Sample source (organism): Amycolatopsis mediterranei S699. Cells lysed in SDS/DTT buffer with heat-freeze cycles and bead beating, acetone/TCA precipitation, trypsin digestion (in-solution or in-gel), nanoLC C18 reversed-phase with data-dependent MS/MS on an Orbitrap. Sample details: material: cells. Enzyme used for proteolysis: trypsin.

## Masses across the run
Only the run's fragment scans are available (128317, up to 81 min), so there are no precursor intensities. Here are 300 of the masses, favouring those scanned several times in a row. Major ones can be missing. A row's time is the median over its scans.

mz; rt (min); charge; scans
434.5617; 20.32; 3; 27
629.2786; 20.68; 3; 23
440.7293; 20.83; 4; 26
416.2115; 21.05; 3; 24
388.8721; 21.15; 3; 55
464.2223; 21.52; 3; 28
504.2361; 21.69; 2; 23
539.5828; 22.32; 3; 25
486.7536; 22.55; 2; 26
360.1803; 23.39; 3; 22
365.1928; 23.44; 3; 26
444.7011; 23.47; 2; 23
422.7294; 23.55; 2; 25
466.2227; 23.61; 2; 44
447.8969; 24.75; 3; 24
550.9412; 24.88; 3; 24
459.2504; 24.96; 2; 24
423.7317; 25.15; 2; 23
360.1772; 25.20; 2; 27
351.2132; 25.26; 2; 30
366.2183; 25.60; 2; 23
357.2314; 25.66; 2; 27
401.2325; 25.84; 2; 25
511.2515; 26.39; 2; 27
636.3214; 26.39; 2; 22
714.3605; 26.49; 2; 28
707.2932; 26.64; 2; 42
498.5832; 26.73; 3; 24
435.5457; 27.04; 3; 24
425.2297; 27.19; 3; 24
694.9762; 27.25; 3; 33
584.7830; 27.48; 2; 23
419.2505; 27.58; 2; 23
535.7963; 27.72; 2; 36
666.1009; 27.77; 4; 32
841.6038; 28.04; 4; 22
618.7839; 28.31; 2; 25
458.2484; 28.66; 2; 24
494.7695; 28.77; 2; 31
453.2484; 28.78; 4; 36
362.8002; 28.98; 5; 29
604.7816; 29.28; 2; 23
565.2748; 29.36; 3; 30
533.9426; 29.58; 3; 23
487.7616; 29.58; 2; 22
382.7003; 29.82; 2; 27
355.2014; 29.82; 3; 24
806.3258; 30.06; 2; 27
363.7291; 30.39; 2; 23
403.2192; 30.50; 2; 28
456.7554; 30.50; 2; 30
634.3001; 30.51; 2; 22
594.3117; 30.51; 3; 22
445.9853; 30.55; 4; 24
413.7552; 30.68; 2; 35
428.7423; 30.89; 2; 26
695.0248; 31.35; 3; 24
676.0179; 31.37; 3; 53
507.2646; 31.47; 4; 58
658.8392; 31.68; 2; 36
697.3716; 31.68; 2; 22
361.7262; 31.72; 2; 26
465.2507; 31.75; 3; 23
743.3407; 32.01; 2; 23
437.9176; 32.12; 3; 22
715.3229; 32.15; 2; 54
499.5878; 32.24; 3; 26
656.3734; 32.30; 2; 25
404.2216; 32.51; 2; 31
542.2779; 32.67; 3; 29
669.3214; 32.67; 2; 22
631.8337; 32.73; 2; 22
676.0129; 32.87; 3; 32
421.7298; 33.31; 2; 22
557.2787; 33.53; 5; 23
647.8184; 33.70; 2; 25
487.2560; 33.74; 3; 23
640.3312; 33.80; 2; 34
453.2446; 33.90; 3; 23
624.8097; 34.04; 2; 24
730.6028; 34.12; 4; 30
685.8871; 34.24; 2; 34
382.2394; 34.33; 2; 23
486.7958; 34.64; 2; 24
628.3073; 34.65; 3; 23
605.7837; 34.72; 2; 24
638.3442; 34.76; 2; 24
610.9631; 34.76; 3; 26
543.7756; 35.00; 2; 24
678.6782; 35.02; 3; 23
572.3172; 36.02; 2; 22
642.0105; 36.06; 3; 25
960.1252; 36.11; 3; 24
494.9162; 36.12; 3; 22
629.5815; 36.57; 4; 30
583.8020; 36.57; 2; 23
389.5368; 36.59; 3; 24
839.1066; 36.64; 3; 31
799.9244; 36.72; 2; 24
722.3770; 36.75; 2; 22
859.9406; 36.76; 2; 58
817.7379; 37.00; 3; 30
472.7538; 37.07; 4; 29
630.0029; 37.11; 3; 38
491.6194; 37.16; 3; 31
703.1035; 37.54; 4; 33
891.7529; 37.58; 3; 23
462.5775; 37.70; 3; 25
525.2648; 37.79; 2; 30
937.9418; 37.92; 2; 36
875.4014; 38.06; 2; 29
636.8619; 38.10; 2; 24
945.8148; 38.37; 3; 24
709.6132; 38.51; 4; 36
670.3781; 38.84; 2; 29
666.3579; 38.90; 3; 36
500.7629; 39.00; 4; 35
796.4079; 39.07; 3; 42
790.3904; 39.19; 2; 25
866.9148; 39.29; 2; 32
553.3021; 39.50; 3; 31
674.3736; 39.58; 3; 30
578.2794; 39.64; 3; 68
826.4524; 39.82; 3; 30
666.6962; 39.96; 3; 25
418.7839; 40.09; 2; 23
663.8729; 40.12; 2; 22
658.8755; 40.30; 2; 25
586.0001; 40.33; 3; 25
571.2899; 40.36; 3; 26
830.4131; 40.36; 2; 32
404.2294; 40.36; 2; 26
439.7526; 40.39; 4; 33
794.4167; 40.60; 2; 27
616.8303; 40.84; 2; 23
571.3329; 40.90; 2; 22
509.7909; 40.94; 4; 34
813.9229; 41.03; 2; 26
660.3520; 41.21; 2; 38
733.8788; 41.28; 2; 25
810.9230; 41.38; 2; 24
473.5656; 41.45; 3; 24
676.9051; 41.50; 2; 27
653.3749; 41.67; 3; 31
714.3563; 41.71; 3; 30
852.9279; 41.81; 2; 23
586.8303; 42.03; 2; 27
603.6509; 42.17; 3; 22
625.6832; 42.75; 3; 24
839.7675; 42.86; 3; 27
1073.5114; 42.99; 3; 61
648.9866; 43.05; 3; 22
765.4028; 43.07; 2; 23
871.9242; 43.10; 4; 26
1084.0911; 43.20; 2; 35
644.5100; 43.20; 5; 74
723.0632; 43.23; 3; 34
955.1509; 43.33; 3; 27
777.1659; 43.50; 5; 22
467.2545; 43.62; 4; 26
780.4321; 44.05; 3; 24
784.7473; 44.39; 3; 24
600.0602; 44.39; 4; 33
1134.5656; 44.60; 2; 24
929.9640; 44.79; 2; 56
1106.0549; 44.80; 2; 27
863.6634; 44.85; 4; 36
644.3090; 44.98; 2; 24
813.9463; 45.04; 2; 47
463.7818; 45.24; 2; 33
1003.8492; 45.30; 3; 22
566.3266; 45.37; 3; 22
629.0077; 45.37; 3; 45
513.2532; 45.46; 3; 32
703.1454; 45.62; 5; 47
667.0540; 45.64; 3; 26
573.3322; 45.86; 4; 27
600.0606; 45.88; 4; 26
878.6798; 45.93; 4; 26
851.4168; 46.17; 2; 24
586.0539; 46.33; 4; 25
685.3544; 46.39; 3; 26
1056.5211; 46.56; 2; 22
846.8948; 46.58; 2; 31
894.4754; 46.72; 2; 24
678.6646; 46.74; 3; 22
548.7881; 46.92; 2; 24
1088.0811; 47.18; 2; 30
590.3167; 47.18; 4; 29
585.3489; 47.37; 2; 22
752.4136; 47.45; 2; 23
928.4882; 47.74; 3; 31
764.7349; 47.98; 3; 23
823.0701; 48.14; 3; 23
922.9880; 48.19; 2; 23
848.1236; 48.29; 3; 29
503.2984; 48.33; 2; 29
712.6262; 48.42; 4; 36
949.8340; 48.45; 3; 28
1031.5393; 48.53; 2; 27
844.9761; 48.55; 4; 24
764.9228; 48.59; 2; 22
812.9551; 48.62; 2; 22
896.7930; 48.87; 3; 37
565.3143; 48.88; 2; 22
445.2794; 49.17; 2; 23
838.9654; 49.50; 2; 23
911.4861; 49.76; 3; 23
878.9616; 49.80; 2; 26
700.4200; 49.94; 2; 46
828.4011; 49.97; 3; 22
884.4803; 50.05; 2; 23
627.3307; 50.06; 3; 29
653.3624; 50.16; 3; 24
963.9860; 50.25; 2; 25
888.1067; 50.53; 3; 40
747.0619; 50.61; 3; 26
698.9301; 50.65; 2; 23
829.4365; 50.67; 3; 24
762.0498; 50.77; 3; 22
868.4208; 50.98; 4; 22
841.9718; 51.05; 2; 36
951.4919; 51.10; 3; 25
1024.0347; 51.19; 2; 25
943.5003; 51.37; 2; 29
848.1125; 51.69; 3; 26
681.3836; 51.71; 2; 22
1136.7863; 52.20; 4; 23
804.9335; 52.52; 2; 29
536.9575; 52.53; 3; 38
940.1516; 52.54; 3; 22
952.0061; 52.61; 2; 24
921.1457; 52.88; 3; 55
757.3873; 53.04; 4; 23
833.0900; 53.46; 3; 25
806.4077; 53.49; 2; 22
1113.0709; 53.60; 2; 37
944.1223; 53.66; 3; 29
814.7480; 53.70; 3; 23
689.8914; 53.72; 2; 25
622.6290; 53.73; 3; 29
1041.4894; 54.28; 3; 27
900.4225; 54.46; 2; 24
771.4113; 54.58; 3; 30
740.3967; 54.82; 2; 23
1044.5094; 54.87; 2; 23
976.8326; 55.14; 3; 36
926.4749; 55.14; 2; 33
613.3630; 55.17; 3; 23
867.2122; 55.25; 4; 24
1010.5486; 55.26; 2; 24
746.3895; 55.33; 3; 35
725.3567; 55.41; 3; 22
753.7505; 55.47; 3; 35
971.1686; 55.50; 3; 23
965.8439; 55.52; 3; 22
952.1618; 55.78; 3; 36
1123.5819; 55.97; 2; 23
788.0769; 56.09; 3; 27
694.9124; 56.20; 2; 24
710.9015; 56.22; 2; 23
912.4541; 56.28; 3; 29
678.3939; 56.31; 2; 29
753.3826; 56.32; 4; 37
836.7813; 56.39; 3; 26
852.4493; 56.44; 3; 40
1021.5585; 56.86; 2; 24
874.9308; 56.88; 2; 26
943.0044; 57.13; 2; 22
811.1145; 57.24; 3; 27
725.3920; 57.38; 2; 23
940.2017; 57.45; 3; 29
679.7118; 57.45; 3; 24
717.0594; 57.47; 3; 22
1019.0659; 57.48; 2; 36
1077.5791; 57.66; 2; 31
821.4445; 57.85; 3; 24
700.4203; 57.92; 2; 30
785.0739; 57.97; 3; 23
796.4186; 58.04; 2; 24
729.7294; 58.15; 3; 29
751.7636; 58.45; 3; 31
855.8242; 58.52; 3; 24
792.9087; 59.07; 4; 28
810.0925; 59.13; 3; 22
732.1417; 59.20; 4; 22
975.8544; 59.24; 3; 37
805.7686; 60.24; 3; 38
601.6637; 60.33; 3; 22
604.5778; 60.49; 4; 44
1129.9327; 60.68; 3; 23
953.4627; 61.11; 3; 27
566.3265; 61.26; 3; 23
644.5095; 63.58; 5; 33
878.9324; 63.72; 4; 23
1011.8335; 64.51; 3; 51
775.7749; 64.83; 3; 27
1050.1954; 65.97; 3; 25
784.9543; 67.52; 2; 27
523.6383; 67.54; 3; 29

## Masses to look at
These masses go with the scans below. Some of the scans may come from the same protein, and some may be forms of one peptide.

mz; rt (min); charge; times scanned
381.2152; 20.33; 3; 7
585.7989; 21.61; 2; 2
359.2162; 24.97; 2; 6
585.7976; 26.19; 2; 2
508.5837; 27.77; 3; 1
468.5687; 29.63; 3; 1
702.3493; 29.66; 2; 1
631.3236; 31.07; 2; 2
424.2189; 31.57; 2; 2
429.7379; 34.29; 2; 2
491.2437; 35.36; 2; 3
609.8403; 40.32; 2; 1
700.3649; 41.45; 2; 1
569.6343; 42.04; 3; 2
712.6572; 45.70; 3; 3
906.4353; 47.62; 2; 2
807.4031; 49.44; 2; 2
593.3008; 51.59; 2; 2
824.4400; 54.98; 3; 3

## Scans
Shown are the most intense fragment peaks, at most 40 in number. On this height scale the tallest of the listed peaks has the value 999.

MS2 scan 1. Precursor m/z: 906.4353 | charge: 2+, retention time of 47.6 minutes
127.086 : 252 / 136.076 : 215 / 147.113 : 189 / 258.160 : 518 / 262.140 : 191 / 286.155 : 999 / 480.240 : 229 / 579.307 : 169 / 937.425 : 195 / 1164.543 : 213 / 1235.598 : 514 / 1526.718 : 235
Matched peaks: 147.113 y1 +K | 262.140 y2 +D | 480.240 y4 +AF | 579.307 y5 +V | 937.425 y8 +DQD | 1164.543 y10 +NL | 1235.598 y11 +A | 1526.718 y13 +YQ | 286.155 b2 +VW | 258.160 a2 | 136.076 immonium Y
Proposed peptide: VWYQANLDQDVAFDK
Confidence: confident
Next best: none in contention

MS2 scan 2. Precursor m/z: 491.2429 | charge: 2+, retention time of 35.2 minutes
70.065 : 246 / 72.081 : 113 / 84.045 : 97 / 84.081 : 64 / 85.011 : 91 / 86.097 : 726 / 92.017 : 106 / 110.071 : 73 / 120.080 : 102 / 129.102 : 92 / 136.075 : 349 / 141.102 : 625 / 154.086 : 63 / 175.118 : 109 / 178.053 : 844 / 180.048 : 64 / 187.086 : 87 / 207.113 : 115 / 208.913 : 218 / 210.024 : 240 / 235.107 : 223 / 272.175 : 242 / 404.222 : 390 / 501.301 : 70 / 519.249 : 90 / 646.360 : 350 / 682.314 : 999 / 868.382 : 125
Matched peaks: 175.118 y1 +R | 404.222 y3 +TQ | 519.249 y4 +D | 682.314 y5 +Y | 868.382 y6 +W | 272.175 a2 | 84.045 immonium Q-17 | 86.097 immonium L/I | 136.075 immonium Y
Proposed peptide: LWYDTQR
Confidence: confident
Next best: none in contention

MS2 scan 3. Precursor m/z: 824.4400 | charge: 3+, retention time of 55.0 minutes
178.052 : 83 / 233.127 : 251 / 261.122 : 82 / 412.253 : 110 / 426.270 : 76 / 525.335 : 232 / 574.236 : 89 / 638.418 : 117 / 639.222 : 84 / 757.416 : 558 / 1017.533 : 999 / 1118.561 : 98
Matched peaks: 757.416 y7 | 1017.533 y9 +PY | 412.253 b5 | 525.335 b6 +L | 638.418 b7 +I | 233.127 PY-28 internal | 261.122 PY internal
Proposed peptide: VAGALLISEELDAATPYPGSLEVR
Confidence: tentative
Next best: none in contention

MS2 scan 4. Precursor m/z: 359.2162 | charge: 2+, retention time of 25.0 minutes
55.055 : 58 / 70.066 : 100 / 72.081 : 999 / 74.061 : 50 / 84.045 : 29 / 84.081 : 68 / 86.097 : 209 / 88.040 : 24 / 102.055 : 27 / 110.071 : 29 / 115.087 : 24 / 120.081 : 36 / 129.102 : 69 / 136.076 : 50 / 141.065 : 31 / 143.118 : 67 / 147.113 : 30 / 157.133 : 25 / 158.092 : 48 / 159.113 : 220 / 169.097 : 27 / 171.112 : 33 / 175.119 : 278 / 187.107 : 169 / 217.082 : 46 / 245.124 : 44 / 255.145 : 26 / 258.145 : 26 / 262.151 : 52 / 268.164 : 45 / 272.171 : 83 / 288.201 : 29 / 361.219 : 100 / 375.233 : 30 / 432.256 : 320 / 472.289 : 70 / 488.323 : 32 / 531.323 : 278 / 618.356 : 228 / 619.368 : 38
Matched peaks: 175.119 y1 +R | 262.151 y2 +S | 361.219 y3 +V | 432.256 y4 +A | 531.323 y5 +V | 618.356 y6 +S | 187.107 b2 +VS | 158.092 y1-17 | 245.124 y2-17 | 169.097 b2-18 | 268.164 b3-18 | 159.113 a2 | 143.118 VA-28 internal | 171.112 VA internal | 258.145 SVA internal | 72.081 immonium V
Proposed peptide: VSVAVSR
Confidence: confident
Next best: none in contention

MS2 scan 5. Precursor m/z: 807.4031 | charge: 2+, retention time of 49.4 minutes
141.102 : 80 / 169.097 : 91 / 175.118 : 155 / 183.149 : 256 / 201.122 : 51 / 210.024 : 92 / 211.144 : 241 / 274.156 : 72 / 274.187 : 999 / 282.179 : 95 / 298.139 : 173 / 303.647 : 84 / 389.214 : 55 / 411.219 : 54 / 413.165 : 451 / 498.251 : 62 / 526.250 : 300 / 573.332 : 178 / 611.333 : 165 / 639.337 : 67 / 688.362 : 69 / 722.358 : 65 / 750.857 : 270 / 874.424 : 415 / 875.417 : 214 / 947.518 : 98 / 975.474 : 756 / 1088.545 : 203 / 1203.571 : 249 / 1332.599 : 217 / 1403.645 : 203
Matched peaks: 175.118 y1 +R | 274.187 y2 +V | 389.214 y3 +D | 573.332 y5 +LA | 688.362 y6 +D | 874.424 y8 +GE | 975.474 y9 +T | 1088.545 y10 +I | 1203.571 y11 +D | 1403.645 y13 +AE | 750.857 y14^2 +P | 211.144 b2 +LP | 282.179 b3 +A | 411.219 b4 +E | 526.250 b5 +D | 639.337 b6 +I | 722.358 b7-18 | 183.149 a2 | 498.251 a5 | 141.102 PA-28 internal | 169.097 PA internal | 298.139 PAE internal | 413.165 PAED internal
Proposed peptide: LPAEDITGEDLADVR
Confidence: confident
Next best: none in contention

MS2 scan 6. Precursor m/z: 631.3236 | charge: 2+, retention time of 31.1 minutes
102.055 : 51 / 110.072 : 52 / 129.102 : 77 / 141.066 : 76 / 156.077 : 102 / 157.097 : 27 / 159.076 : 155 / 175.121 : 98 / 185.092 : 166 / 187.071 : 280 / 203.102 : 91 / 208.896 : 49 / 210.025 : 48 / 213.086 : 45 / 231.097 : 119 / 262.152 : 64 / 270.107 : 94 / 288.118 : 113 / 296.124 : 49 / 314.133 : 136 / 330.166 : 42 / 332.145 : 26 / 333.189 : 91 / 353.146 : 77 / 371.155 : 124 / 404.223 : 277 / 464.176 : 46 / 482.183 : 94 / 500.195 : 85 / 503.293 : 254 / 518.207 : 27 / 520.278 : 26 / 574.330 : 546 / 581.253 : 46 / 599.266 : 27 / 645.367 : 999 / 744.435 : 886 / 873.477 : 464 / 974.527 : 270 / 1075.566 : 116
Matched peaks: 175.121 y1 +R | 262.152 y2 +S | 333.189 y3 +A | 404.223 y4 +A | 503.293 y5 +V | 574.330 y6 +A | 645.367 y7 +A | 744.435 y8 +V | 873.477 y9 +E | 974.527 y10 +T | 1075.566 y11 +T | 187.071 b2 +GE | 288.118 b3 +T | 518.207 b5 +TE | 270.107 b3-18 | 371.155 b4-18 | 500.195 b5-18 | 599.266 b6-18 | 159.076 a2 | 185.092 TT-18 internal | 203.102 TT internal | 213.086 ET-18 internal | 231.097 ET internal | 314.133 ETT-18 internal | 330.166 TEV internal | 332.145 ETT internal | 102.055 immonium E
Proposed peptide: GETTEVAAVAASR
Confidence: confident
Next best: none in contention

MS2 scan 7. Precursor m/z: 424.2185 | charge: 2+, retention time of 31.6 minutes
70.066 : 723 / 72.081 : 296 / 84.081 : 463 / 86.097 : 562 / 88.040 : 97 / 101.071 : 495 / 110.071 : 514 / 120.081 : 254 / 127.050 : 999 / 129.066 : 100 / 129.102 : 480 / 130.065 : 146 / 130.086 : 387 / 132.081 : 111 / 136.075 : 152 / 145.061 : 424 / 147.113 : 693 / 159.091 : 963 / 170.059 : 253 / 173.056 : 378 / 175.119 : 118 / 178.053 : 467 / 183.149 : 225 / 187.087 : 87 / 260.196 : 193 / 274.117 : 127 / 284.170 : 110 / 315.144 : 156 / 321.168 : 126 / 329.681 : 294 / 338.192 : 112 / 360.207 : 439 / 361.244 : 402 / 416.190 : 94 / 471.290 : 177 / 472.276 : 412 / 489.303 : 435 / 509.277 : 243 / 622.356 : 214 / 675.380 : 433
Matched peaks: 147.113 y1 +K | 260.196 y2 +L | 361.244 y3 +T | 489.303 y4 +Q | 675.380 y5 +W | 338.192 y5^2 | 173.056 b2 +GD | 129.102 y1-18 | 130.086 y1-17 | 471.290 y4-18 | 472.276 y4-17 | 329.681 y5-17^2 | 145.061 a2 | 315.144 WQ internal | 416.190 WQT internal | 84.081 immonium K-17 | 86.097 immonium L/I | 88.040 immonium D | 101.071 immonium Q | 159.091 immonium W
Proposed peptide: GDWQTLK
Confidence: confident
Next best: none in contention

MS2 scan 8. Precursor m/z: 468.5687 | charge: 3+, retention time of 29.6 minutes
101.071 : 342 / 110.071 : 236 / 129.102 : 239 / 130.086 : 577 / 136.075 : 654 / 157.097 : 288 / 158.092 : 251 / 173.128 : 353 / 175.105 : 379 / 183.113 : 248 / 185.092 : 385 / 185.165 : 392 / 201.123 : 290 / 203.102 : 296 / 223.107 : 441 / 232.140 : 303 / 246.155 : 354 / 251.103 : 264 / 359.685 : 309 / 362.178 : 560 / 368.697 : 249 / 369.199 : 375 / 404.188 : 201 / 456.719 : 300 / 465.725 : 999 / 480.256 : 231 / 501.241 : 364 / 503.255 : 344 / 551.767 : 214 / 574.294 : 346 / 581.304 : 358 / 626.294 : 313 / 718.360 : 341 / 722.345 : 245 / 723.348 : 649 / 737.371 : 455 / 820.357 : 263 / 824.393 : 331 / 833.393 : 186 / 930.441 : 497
Matched peaks: 232.140 y2 +GR | 480.256 y4 +FT | 581.304 y5 +T | 718.360 y6 +H | 359.685 y6^2 | 833.393 y7 +D | 930.441 y8 +P | 465.725 y8^2 | 501.241 y9^2 +A | 551.767 y10^2 +T | 203.102 b2 +TT | 158.092 y1-17 | 456.719 y8-18^2 | 185.092 b2-18 | 175.105 a2 | 110.071 immonium H
Proposed peptide: TTVTAPDHTFTGR
Confidence: confident
Next best: none in contention
Likely also present: LSYAVGDGR (2+, m/z 469.24): 201.123 b2 | 404.188 y4 | 503.255 y5 | 574.294 y6 | 824.393 y8

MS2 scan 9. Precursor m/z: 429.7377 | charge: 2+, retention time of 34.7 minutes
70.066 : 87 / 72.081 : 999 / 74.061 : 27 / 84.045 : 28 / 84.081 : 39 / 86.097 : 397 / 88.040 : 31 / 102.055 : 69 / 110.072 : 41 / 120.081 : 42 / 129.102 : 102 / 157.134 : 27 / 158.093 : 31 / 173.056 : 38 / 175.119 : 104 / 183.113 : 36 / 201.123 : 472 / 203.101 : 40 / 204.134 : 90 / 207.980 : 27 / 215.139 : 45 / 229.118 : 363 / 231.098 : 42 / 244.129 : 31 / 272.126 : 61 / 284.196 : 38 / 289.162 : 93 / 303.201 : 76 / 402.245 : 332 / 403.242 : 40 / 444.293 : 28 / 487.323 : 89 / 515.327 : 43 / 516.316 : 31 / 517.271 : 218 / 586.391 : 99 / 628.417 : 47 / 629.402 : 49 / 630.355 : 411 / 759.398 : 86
Matched peaks: 175.119 y1 +R | 289.162 y3 +GG | 402.245 y4 +L | 517.271 y5 +D | 630.355 y6 +L | 759.398 y7 +E | 229.118 b2 +VE | 158.093 y1-17 | 201.123 a2 | 72.081 immonium V | 84.045 immonium E-18 | 86.097 immonium L/I | 88.040 immonium D | 102.055 immonium E
Proposed peptide: VELDLGGR
Confidence: confident
Next best: none in contention
Likely also present: DGVVAIVGK (2+, m/z 429.26): 173.056 b2 | 204.134 y2 | 272.126 b3 | 303.201 y3 | 487.323 y5 | 586.391 y6

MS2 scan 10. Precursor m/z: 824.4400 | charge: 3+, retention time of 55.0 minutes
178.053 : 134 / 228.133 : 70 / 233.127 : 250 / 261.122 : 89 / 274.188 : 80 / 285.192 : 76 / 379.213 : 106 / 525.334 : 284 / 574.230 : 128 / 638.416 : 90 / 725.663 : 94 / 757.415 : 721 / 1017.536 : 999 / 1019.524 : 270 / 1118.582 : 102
Matched peaks: 274.188 y2 +VR | 757.415 y7 | 379.213 y7^2 | 1017.536 y9 +PY | 1118.582 y10 +T | 228.133 b3 +VAG | 525.334 b6 +ALL | 638.416 b7 +I | 233.127 PY-28 internal | 261.122 PY internal
Proposed peptide: VAGALLISEELDAATPYPGSLEVR
Confidence: fairly confident
Next best: none in contention

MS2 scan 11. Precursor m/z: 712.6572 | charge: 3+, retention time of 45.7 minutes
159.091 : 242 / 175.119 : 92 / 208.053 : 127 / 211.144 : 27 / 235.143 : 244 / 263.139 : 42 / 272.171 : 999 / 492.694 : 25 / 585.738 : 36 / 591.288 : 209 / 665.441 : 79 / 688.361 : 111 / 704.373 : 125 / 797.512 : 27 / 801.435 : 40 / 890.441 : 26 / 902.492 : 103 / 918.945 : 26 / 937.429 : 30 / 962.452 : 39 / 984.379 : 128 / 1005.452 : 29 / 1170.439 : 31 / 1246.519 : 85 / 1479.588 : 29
Matched peaks: 175.119 y1 +R | 272.171 y2 +P | 591.288 y5 +GFD | 704.373 y6 +I | 890.441 y7 +W | 263.139 b2 +YV | 1246.519 b11 | 235.143 a2 | 159.091 immonium W
Proposed peptide: YVPNHAGDNYDWIGFDPR
Confidence: fairly confident
Next best: none in contention

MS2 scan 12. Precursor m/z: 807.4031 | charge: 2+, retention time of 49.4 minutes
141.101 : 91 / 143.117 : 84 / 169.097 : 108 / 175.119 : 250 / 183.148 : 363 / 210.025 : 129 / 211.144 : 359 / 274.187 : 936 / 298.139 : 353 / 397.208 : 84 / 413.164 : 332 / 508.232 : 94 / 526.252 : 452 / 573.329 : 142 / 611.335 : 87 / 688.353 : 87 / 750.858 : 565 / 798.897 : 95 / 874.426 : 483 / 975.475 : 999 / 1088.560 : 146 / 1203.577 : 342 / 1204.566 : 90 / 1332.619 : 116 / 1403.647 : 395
The same precursor as scan 5 and at about the same time. The peaks in common include that scan's y5, y6, y8, y9, y10, y11, y13 and y14^2.
Matched peaks: 175.119 y1 +R | 274.187 y2 +V | 573.329 y5 +LAD | 688.353 y6 +D | 874.426 y8 +GE | 975.475 y9 +T | 1088.560 y10 +I | 1203.577 y11 +D | 1332.619 y12 +E | 1403.647 y13 +A | 750.858 y14^2 +P | 211.144 b2 +LP | 526.252 b5 +AED | 508.232 b5-18 | 183.148 a2 | 798.897 parent-17^2 | 141.101 PA-28 internal | 169.097 PA internal | 298.139 PAE internal | 413.164 PAED internal
Proposed peptide: LPAEDITGEDLADVR
Confidence: confident
Next best: none in contention

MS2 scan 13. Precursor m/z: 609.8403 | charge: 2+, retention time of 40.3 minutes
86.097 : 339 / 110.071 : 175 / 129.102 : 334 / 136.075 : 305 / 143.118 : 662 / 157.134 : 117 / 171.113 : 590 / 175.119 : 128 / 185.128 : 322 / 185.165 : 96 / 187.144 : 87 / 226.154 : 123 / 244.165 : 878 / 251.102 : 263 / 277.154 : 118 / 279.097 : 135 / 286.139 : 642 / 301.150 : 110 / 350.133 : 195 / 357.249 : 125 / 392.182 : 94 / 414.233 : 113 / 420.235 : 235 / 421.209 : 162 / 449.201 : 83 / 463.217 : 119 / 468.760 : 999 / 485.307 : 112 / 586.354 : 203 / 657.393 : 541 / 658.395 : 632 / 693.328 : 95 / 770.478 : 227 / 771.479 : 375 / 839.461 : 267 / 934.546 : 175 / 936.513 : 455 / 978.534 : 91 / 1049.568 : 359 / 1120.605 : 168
Matched peaks: 244.165 y2 +PK | 357.249 y3 +L | 485.307 y5 +GA | 586.354 y6 +T | 657.393 y7 +A | 770.478 y8 +L | 171.113 b2 +VA | 286.139 b3 +D | 449.201 b4 +Y | 129.102 y1-18 | 226.154 y2-18 | 143.118 a2 | 421.209 a4 | 157.134 LA-28 internal | 185.128 LA internal | 251.102 DY-28 internal | 277.154 YL internal | 279.097 DY internal | 301.150 ATGA internal | 350.133 ADY internal | 392.182 DYL internal | 463.217 ADYL internal | 86.097 immonium L/I | 136.075 immonium Y
Proposed peptide: VADYLATGALPK
Confidence: confident
Next best: none in contention

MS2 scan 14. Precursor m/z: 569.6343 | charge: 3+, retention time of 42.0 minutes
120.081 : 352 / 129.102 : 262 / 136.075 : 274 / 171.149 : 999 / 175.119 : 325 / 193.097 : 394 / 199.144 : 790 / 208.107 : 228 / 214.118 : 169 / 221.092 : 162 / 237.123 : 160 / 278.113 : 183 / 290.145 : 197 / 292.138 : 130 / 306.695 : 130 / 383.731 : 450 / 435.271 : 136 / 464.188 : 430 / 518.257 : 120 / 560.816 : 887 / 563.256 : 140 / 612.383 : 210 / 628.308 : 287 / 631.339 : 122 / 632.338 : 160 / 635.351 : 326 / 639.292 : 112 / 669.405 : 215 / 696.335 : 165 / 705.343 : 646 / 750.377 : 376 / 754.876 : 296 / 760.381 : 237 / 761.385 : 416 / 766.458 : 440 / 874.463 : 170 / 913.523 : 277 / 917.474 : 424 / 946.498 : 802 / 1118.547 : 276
Matched peaks: 175.119 y1 +R | 435.271 y3 +FL | 635.351 y5 +AE | 750.377 y6 +D | 946.498 y8 +PV | 1118.547 y10 +GD | 628.308 y11^2 +H | 705.343 y13^2 +PG | 754.876 y14^2 +V | 199.144 b2 +VV | 696.335 y13-18^2 | 171.149 a2 | 292.138 PGH internal | 464.188 PGHGD internal | 120.081 immonium F
Proposed peptide: VVVPGHGDPVDAEFLR
Confidence: confident
Next best: none in contention
Likely also present: QPFPGPGLGIR (2+, m/z 569.82): 612.383 y6 | 669.405 y7 | 766.458 y8 | 913.523 y9

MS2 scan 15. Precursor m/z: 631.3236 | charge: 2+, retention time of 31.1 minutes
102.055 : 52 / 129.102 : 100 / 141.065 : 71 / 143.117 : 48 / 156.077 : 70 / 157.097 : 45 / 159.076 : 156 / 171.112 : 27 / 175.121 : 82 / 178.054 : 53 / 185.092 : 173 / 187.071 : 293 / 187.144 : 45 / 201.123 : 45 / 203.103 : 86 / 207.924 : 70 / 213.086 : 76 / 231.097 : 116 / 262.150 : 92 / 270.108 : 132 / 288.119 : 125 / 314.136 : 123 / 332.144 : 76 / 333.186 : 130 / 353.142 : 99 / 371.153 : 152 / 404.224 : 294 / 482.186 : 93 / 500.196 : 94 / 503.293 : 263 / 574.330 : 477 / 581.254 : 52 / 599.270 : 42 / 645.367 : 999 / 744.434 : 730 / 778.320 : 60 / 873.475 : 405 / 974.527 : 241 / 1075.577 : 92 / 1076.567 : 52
The same precursor as scan 6 and at about the same time. The peaks in common include that scan's y4, y5, y6, y7, y8, y9, y10 and y11.
Matched peaks: 175.121 y1 +R | 262.150 y2 +S | 333.186 y3 +A | 404.224 y4 +A | 503.293 y5 +V | 574.330 y6 +A | 645.367 y7 +A | 744.434 y8 +V | 873.475 y9 +E | 974.527 y10 +T | 1075.577 y11 +T | 187.071 b2 +GE | 288.119 b3 +T | 270.108 b3-18 | 371.153 b4-18 | 500.196 b5-18 | 599.270 b6-18 | 159.076 a2 | 143.117 VA-28 internal | 171.112 VA internal | 185.092 TT-18 internal | 203.103 TT internal | 213.086 ET-18 internal | 231.097 ET internal | 314.136 ETT-18 internal | 332.144 ETT internal | 102.055 immonium E
Proposed peptide: GETTEVAAVAASR
Confidence: confident
Next best: none in contention

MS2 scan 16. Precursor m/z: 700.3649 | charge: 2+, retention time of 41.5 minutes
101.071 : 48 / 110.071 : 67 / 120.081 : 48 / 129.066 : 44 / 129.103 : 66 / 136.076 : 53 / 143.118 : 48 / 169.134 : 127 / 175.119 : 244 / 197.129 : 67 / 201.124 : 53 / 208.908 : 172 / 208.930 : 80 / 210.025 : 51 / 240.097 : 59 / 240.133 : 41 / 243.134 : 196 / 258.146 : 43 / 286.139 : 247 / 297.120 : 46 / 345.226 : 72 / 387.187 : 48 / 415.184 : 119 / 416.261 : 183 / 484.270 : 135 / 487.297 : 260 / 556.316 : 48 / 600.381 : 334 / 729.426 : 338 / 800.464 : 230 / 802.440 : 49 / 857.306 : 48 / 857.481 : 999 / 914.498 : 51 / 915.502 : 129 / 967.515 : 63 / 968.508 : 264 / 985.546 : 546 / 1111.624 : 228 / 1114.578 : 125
Matched peaks: 175.119 y1 +R | 345.226 y3 +AV | 416.261 y4 +A | 487.297 y5 +A | 600.381 y6 +L | 729.426 y7 +E | 800.464 y8 +A | 857.481 y9 +G | 985.546 y10 +Q | 1114.578 y11 +E | 286.139 b3 +GDL | 415.184 b4 +E | 968.508 y10-17 | 484.270 y10-18^2 | 258.146 a3 | 387.187 a4 | 129.066 GA internal | 243.134 LE internal | 101.071 immonium Q
Proposed peptide: GDLEQGAELAAAVR
Confidence: confident
Next best: none in contention

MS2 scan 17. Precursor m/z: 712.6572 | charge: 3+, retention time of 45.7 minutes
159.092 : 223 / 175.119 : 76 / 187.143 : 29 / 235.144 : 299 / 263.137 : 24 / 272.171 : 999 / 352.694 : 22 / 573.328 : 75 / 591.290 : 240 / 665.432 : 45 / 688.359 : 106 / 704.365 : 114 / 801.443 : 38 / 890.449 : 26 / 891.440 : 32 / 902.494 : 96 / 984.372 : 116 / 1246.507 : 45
Same precursor as scan 11 and at about the same time. The peaks in common include that scan's b2, b11, y1, y2, y5, y6 and y7.
Matched peaks: 175.119 y1 +R | 272.171 y2 +P | 591.290 y5 +GFD | 704.365 y6 +I | 352.694 y6^2 | 890.449 y7 +W | 263.137 b2 +YV | 1246.507 b11 | 235.144 a2 | 159.092 immonium W
Proposed peptide: YVPNHAGDNYDWIGFDPR
Confidence: fairly confident
Next best: none in contention

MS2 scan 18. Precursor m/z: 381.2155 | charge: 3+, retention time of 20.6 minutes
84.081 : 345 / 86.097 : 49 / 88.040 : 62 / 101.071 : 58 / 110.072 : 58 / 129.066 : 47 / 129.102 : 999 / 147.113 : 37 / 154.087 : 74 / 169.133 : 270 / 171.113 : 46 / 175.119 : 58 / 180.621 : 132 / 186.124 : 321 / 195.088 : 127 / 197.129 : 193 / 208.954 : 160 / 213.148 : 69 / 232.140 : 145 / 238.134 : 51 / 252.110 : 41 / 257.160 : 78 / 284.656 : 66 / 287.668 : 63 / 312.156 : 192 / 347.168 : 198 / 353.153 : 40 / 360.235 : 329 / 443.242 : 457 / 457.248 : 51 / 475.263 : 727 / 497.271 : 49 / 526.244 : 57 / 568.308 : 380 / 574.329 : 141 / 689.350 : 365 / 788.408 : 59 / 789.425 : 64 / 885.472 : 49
Matched peaks: 147.113 y1 +K | 360.235 y3 +GR | 180.621 y3^2 | 475.263 y4 +D | 238.134 y4^2 | 574.329 y5 +V | 287.668 y5^2 | 689.350 y6 +D | 885.472 y8 +PV | 443.242 y8^2 | 129.066 b2 +AG | 257.160 b3 +K | 568.308 b6 +PVD | 284.656 b6^2 | 129.102 y1-18 | 457.248 y4-18 | 101.071 a2 | 169.133 PV-28 internal | 186.124 GK internal | 197.129 PV internal | 312.156 PVD internal | 84.081 immonium K-17 | 88.040 immonium D
Proposed peptide: AGKPVDVDGRK
Confidence: confident
Next best: none in contention

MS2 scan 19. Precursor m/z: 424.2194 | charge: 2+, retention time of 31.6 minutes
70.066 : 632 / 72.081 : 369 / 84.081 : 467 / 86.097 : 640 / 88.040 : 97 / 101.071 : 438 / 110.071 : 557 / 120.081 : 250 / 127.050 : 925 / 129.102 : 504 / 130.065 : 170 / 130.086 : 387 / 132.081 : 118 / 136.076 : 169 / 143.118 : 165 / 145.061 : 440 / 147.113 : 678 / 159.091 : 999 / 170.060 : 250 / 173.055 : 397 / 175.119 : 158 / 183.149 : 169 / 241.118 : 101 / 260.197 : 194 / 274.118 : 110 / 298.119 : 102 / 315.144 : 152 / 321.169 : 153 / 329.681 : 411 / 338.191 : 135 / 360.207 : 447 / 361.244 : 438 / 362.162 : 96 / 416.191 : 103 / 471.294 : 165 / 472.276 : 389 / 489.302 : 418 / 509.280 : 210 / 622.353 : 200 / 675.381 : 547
The same precursor as scan 7 and at about the same time. Recurring here: scan 7's b2, y1, y2, y3, y4, y5 and y5^2.
Matched peaks: 147.113 y1 +K | 260.197 y2 +L | 361.244 y3 +T | 489.302 y4 +Q | 675.381 y5 +W | 338.191 y5^2 | 173.055 b2 +GD | 129.102 y1-18 | 130.086 y1-17 | 471.294 y4-18 | 472.276 y4-17 | 329.681 y5-17^2 | 145.061 a2 | 315.144 WQ internal | 416.191 WQT internal | 84.081 immonium K-17 | 86.097 immonium L/I | 88.040 immonium D | 101.071 immonium Q | 159.091 immonium W
Proposed peptide: GDWQTLK
Confidence: confident
Next best: none in contention

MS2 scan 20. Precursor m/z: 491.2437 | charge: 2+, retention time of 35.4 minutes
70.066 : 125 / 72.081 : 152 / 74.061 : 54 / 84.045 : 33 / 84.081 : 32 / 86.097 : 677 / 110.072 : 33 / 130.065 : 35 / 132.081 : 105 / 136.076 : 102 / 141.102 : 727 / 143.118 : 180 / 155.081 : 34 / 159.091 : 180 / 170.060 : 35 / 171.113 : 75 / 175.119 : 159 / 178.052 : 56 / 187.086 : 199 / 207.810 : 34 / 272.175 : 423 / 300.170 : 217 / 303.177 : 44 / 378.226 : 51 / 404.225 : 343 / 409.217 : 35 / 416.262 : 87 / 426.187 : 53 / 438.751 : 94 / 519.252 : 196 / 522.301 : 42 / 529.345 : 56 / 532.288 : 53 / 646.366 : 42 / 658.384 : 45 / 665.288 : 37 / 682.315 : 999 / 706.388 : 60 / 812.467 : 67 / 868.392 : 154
The same precursor as scan 2 and at about the same time. The peaks in common include scan 2's y1, y3, y4, y5 and y6.
Matched peaks: 175.119 y1 +R | 303.177 y2 +Q | 404.225 y3 +T | 519.252 y4 +D | 682.315 y5 +Y | 868.392 y6 +W | 300.170 b2 +LW | 665.288 y5-17 | 426.187 y6-17^2 | 272.175 a2 | 74.061 immonium T | 84.045 immonium Q-17 | 86.097 immonium L/I | 136.076 immonium Y | 159.091 immonium W
Proposed peptide: LWYDTQR
Confidence: confident
Next best: none in contention

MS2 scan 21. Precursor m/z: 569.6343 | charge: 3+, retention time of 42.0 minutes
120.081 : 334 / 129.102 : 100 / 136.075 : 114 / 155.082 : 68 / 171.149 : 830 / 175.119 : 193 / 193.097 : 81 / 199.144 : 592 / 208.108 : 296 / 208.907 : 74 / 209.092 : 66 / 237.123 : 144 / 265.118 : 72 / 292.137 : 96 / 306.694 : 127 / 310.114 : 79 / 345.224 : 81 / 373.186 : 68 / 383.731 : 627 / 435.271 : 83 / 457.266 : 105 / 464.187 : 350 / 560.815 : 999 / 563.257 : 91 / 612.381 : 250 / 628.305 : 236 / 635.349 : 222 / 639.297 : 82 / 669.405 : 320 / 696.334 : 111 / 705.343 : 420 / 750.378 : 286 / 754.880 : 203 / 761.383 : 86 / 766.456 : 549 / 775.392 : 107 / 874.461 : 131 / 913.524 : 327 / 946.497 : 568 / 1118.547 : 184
Same precursor as scan 14 and at about the same time. Recurring here: scan 14's y3, y5, y6, y8, y10, y11^2, y13^2 and y14^2.
Matched peaks: 175.119 y1 +R | 435.271 y3 +FL | 635.349 y5 +AE | 750.378 y6 +D | 946.497 y8 +PV | 1118.547 y10 +GD | 628.305 y11^2 +H | 705.343 y13^2 +PG | 754.880 y14^2 +V | 199.144 b2 +VV | 696.334 y13-18^2 | 171.149 a2 | 155.082 PG internal | 292.137 PGH internal | 310.114 HGD internal | 464.187 PGHGD internal | 120.081 immonium F
Proposed peptide: VVVPGHGDPVDAEFLR
Confidence: confident
Next best: none in contention
Likely also present: QPFPGPGLGIR (2+, m/z 569.82): 345.224 y3 | 373.186 b3 | 612.381 y6 | 669.405 y7 | 766.456 y8 | 913.524 y9

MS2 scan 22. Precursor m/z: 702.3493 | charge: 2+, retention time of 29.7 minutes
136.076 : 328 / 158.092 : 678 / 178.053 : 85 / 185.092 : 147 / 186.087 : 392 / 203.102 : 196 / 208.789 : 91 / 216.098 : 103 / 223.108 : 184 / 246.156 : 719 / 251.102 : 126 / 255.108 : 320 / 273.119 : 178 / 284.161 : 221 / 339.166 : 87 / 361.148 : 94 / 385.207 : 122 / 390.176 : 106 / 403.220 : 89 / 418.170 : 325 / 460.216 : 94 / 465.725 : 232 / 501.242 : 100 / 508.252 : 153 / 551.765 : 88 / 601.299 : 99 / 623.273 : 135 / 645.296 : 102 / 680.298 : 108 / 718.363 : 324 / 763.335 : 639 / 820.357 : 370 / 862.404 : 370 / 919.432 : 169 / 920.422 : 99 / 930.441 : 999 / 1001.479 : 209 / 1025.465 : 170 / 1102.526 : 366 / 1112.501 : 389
Same neutral mass as scan 8, at another charge and at about the same time. Recurring here: scan 8's b2, y6, y8, y8^2, y9^2 and y10^2.
Matched peaks: 718.363 y6 | 930.441 y8 +PD | 465.725 y8^2 | 1001.479 y9 +A | 501.242 y9^2 | 1102.526 y10 +T | 551.765 y10^2 | 601.299 y11^2 +V | 203.102 b2 +TT | 403.220 b4 +VT | 158.092 y1-17 | 185.092 b2-18 | 284.161 b3-18 | 385.207 b4-18
Proposed peptide: TTVTAPDHTFTGR
Confidence: fairly confident
Next best: none in contention

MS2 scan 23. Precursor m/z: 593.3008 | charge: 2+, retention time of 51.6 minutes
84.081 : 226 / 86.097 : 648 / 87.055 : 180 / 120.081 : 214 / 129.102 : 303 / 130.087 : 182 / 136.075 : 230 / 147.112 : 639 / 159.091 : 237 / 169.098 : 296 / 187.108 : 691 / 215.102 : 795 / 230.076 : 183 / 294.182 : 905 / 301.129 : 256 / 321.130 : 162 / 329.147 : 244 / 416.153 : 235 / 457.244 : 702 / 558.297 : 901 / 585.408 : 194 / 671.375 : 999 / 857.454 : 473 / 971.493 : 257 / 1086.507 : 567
Matched peaks: 147.112 y1 +K | 294.182 y2 +F | 457.244 y3 +Y | 558.297 y4 +T | 671.375 y5 +L | 857.454 y6 +W | 971.493 y7 +N | 1086.507 y8 +D | 215.102 b2 +VD | 329.147 b3 +N | 129.102 y1-18 | 130.087 y1-17 | 187.108 a2 | 230.076 DN internal | 301.129 NW internal | 416.153 DNW internal | 84.081 immonium K-17 | 86.097 immonium L/I | 87.055 immonium N | 120.081 immonium F | 136.075 immonium Y | 159.091 immonium W
Proposed peptide: VDNWLTYFK
Confidence: confident
Next best: none in contention

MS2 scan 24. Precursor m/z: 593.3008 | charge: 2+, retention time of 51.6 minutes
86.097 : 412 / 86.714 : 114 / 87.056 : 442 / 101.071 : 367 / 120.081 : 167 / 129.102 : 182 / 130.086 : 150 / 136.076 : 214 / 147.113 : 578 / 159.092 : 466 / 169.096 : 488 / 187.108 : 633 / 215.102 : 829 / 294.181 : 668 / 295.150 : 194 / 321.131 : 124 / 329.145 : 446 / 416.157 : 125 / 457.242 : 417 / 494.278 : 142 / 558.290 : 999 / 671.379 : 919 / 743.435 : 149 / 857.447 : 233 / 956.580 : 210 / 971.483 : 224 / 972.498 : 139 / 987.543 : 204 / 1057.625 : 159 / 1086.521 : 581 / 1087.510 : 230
The same precursor as scan 23 and at about the same time. The peaks in common include scan 23's b3, y1, y2, y3, y4, y5, y6 and y8.
Matched peaks: 147.113 y1 +K | 294.181 y2 +F | 457.242 y3 +Y | 558.290 y4 +T | 671.379 y5 +L | 857.447 y6 +W | 1086.521 y8 +DN | 215.102 b2 +VD | 329.145 b3 +N | 129.102 y1-18 | 130.086 y1-17 | 187.108 a2 | 416.157 DNW internal | 86.097 immonium L/I | 87.056 immonium N | 120.081 immonium F | 136.076 immonium Y | 159.092 immonium W
Proposed peptide: VDNWLTYFK
Confidence: confident
Next best: none in contention

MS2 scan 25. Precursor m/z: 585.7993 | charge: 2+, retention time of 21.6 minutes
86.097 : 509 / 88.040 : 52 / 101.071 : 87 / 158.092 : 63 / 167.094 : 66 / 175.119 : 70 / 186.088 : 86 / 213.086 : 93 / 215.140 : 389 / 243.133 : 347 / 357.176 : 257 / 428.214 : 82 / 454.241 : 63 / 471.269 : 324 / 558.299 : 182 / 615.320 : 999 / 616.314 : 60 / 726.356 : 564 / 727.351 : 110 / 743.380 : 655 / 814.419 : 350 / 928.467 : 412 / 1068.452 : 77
Matched peaks: 175.119 y1 +R | 471.269 y4 +PQA | 558.299 y5 +S | 615.320 y6 +G | 743.380 y7 +Q | 814.419 y8 +A | 928.467 y9 +N | 243.133 b2 +LE | 357.176 b3 +N | 428.214 b4 +A | 158.092 y1-17 | 454.241 y4-17 | 726.356 y7-17 | 215.140 a2 | 186.088 NA internal | 86.097 immonium L/I | 101.071 immonium Q
Proposed peptide: LENAQGSPQAR
Confidence: confident
Next best: none in contention

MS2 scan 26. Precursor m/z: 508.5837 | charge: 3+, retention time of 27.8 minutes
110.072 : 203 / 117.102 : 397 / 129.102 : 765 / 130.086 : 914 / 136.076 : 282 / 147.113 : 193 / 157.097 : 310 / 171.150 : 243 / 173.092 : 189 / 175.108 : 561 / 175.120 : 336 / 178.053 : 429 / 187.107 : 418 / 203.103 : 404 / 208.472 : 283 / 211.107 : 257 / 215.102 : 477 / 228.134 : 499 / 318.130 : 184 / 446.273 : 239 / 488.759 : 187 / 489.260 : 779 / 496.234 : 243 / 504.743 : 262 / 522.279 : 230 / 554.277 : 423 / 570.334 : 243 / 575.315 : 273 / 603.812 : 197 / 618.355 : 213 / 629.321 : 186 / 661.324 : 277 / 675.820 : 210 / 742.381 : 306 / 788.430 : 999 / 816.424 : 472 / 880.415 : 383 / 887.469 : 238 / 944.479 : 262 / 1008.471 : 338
Matched peaks: 147.113 y1 +K | 618.355 y5 | 880.415 y7 +DM[Oxidation] | 1008.471 y8 +Q | 504.743 y8^2 | 554.277 y9^2 +V | 603.812 y10^2 +V | 661.324 y11^2 +D | 203.103 b2 +TT | 318.130 b3 +D | 129.102 y1-18 | 130.086 y1-17 | 816.424 y7-64 | 944.479 y8-64 | 496.234 y8-17^2 | 522.279 y9-64^2 | 629.321 y11-64^2 | 175.108 a2
Proposed peptide: TTDVVQDM[Oxidation]DSLRK
Confidence: confident
Next best: none in contention

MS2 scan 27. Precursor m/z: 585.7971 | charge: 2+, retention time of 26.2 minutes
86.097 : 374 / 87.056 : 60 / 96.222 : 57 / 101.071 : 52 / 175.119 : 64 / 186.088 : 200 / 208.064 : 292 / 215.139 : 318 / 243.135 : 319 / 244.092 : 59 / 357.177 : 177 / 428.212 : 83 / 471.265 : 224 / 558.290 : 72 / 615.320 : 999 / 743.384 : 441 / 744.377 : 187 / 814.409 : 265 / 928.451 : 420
Same precursor as scan 25, but 5 min later. Shared peaks include scan 25's b4, y1, y4, y5, y6, y7, y8 and y9.
Matched peaks: 175.119 y1 +R | 471.265 y4 +PQA | 558.290 y5 +S | 615.320 y6 +G | 743.384 y7 +Q | 814.409 y8 +A | 928.451 y9 +N | 243.135 b2 +LE | 357.177 b3 +N | 428.212 b4 +A | 215.139 a2 | 186.088 NA internal | 244.092 EN internal | 86.097 immonium L/I | 87.056 immonium N | 101.071 immonium Q
Proposed peptide: LENAQGSPQAR
Confidence: confident
Next best: none in contention

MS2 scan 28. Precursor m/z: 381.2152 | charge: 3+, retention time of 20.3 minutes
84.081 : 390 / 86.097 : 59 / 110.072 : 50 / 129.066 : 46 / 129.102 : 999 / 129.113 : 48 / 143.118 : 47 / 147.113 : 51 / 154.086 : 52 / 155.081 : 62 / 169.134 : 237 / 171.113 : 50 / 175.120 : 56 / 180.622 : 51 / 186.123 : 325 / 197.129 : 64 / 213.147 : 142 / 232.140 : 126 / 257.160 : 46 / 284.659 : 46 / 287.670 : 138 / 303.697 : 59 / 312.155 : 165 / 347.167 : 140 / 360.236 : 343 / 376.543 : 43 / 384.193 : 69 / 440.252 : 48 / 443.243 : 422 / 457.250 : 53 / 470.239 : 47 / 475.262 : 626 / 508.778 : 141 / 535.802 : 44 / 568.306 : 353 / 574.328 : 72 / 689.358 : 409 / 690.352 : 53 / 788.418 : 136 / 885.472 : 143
The same precursor as scan 18 and at about the same time. The peaks in common include that scan's y3, y3^2, y4, y5, y5^2, y6, y8 and y8^2.
Matched peaks: 147.113 y1 +K | 360.236 y3 +GR | 180.622 y3^2 | 475.262 y4 +D | 574.328 y5 +V | 287.670 y5^2 | 689.358 y6 +D | 788.418 y7 +V | 885.472 y8 +P | 443.243 y8^2 | 535.802 y10^2 +GK | 129.066 b2 +AG | 257.160 b3 +K | 568.306 b6 +PVD | 284.659 b6^2 | 129.102 y1-18 | 457.250 y4-18 | 169.134 PV-28 internal | 186.123 GK internal | 197.129 PV internal | 312.155 PVD internal | 440.252 KPVD internal | 84.081 immonium K-17 | 129.113 immonium R
Proposed peptide: AGKPVDVDGRK
Confidence: confident
Next best: none in contention

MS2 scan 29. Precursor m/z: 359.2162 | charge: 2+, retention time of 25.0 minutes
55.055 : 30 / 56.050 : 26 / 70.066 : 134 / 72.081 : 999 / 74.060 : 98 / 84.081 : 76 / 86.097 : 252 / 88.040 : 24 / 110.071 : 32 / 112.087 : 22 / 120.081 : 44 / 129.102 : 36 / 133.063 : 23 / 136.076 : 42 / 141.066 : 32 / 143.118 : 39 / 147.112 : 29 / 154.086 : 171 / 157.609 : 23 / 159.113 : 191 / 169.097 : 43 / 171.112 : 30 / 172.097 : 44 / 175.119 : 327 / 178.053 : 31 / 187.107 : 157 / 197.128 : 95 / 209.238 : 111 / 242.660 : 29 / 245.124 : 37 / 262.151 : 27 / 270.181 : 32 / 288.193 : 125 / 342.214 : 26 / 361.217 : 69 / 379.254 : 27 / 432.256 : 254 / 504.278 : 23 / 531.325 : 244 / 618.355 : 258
The same precursor as scan 4 and at about the same time. The peaks in common include scan 4's b2, y1, y2, y3, y4, y5 and y6.
Matched peaks: 175.119 y1 +R | 262.151 y2 +S | 361.217 y3 +V | 432.256 y4 +A | 531.325 y5 +V | 618.355 y6 +S | 187.107 b2 +VS | 245.124 y2-17 | 169.097 b2-18 | 159.113 a2 | 143.118 VA-28 internal | 171.112 VA internal | 270.181 VAV internal | 72.081 immonium V | 112.087 immonium R-17
Proposed peptide: VSVAVSR
Confidence: confident
Next best: none in contention

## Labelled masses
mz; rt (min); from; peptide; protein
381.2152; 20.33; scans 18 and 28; AGKPVDVDGRK; Peptidase (A0A9R0P1Y4)
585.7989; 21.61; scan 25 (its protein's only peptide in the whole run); LENAQGSPQAR; XRE family transcriptional regulator (A0A9R0P1E2) (rests on one peptide)
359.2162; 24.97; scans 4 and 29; VSVAVSR; Peptidase (A0A9R0P1Y4)
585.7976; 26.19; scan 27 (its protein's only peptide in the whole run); LENAQGSPQAR; XRE family transcriptional regulator (A0A9R0P1E2) (rests on one peptide)
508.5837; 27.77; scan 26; TTDVVQDM[Oxidation]DSLRK; Peptidase (A0A9R0P1Y4)
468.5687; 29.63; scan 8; TTVTAPDHTFTGR; Beta-lactamase class B (A0A9R0P360)
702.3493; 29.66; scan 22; TTVTAPDHTFTGR; Beta-lactamase class B (A0A9R0P360)
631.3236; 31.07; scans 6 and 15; GETTEVAAVAASR; Beta-lactamase class B (A0A9R0P360)
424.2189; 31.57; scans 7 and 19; GDWQTLK; Peptidase (A0A9R0P1Y4)
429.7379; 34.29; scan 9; VELDLGGR; Beta-lactamase class B (A0A9R0P360)
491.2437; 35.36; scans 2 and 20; LWYDTQR; Peptidase (A0A9R0P1Y4)
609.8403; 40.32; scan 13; VADYLATGALPK; Peptidase (A0A9R0P1Y4)
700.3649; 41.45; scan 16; GDLEQGAELAAAVR; Beta-lactamase class B (A0A9R0P360)
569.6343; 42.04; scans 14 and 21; VVVPGHGDPVDAEFLR; Beta-lactamase class B (A0A9R0P360)
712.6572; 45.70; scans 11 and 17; YVPNHAGDNYDWIGFDPR; Peptidase (A0A9R0P1Y4)
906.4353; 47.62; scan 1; VWYQANLDQDVAFDK; Peptidase (A0A9R0P1Y4)
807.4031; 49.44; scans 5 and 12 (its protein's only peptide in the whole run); LPAEDITGEDLADVR; DivIVA domain-containing protein (A0A9R0NS02) (rests on one peptide)
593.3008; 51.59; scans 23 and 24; VDNWLTYFK; Peptidase (A0A9R0P1Y4)
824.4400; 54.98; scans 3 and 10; VAGALLISEELDAATPYPGSLEVR; Peptidase (A0A9R0P1Y4)

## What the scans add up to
- Scans 1, 2, 4, 7, 10, 11, 13, 17, 18, 19, 20, 23, 24, 26, 28 and 29: 10 peptides of Peptidase (RAM_31010, A0A9R0P1Y4). These scans cover residues 71-77, 109-126, 183-195, 239-253, 281-287, 331-337, 374-382, 404-438 and 469-480 of its 527 residues. Scan 3 may belong here too.
- Scans 6, 8, 9, 14, 15, 16, 21 and 22: 5 peptides of Beta-lactamase class B (RAM_34965, A0A9R0P360). These scans cover residues 40-53, 123-143, 210-225 and 244-256 of its 269 residues.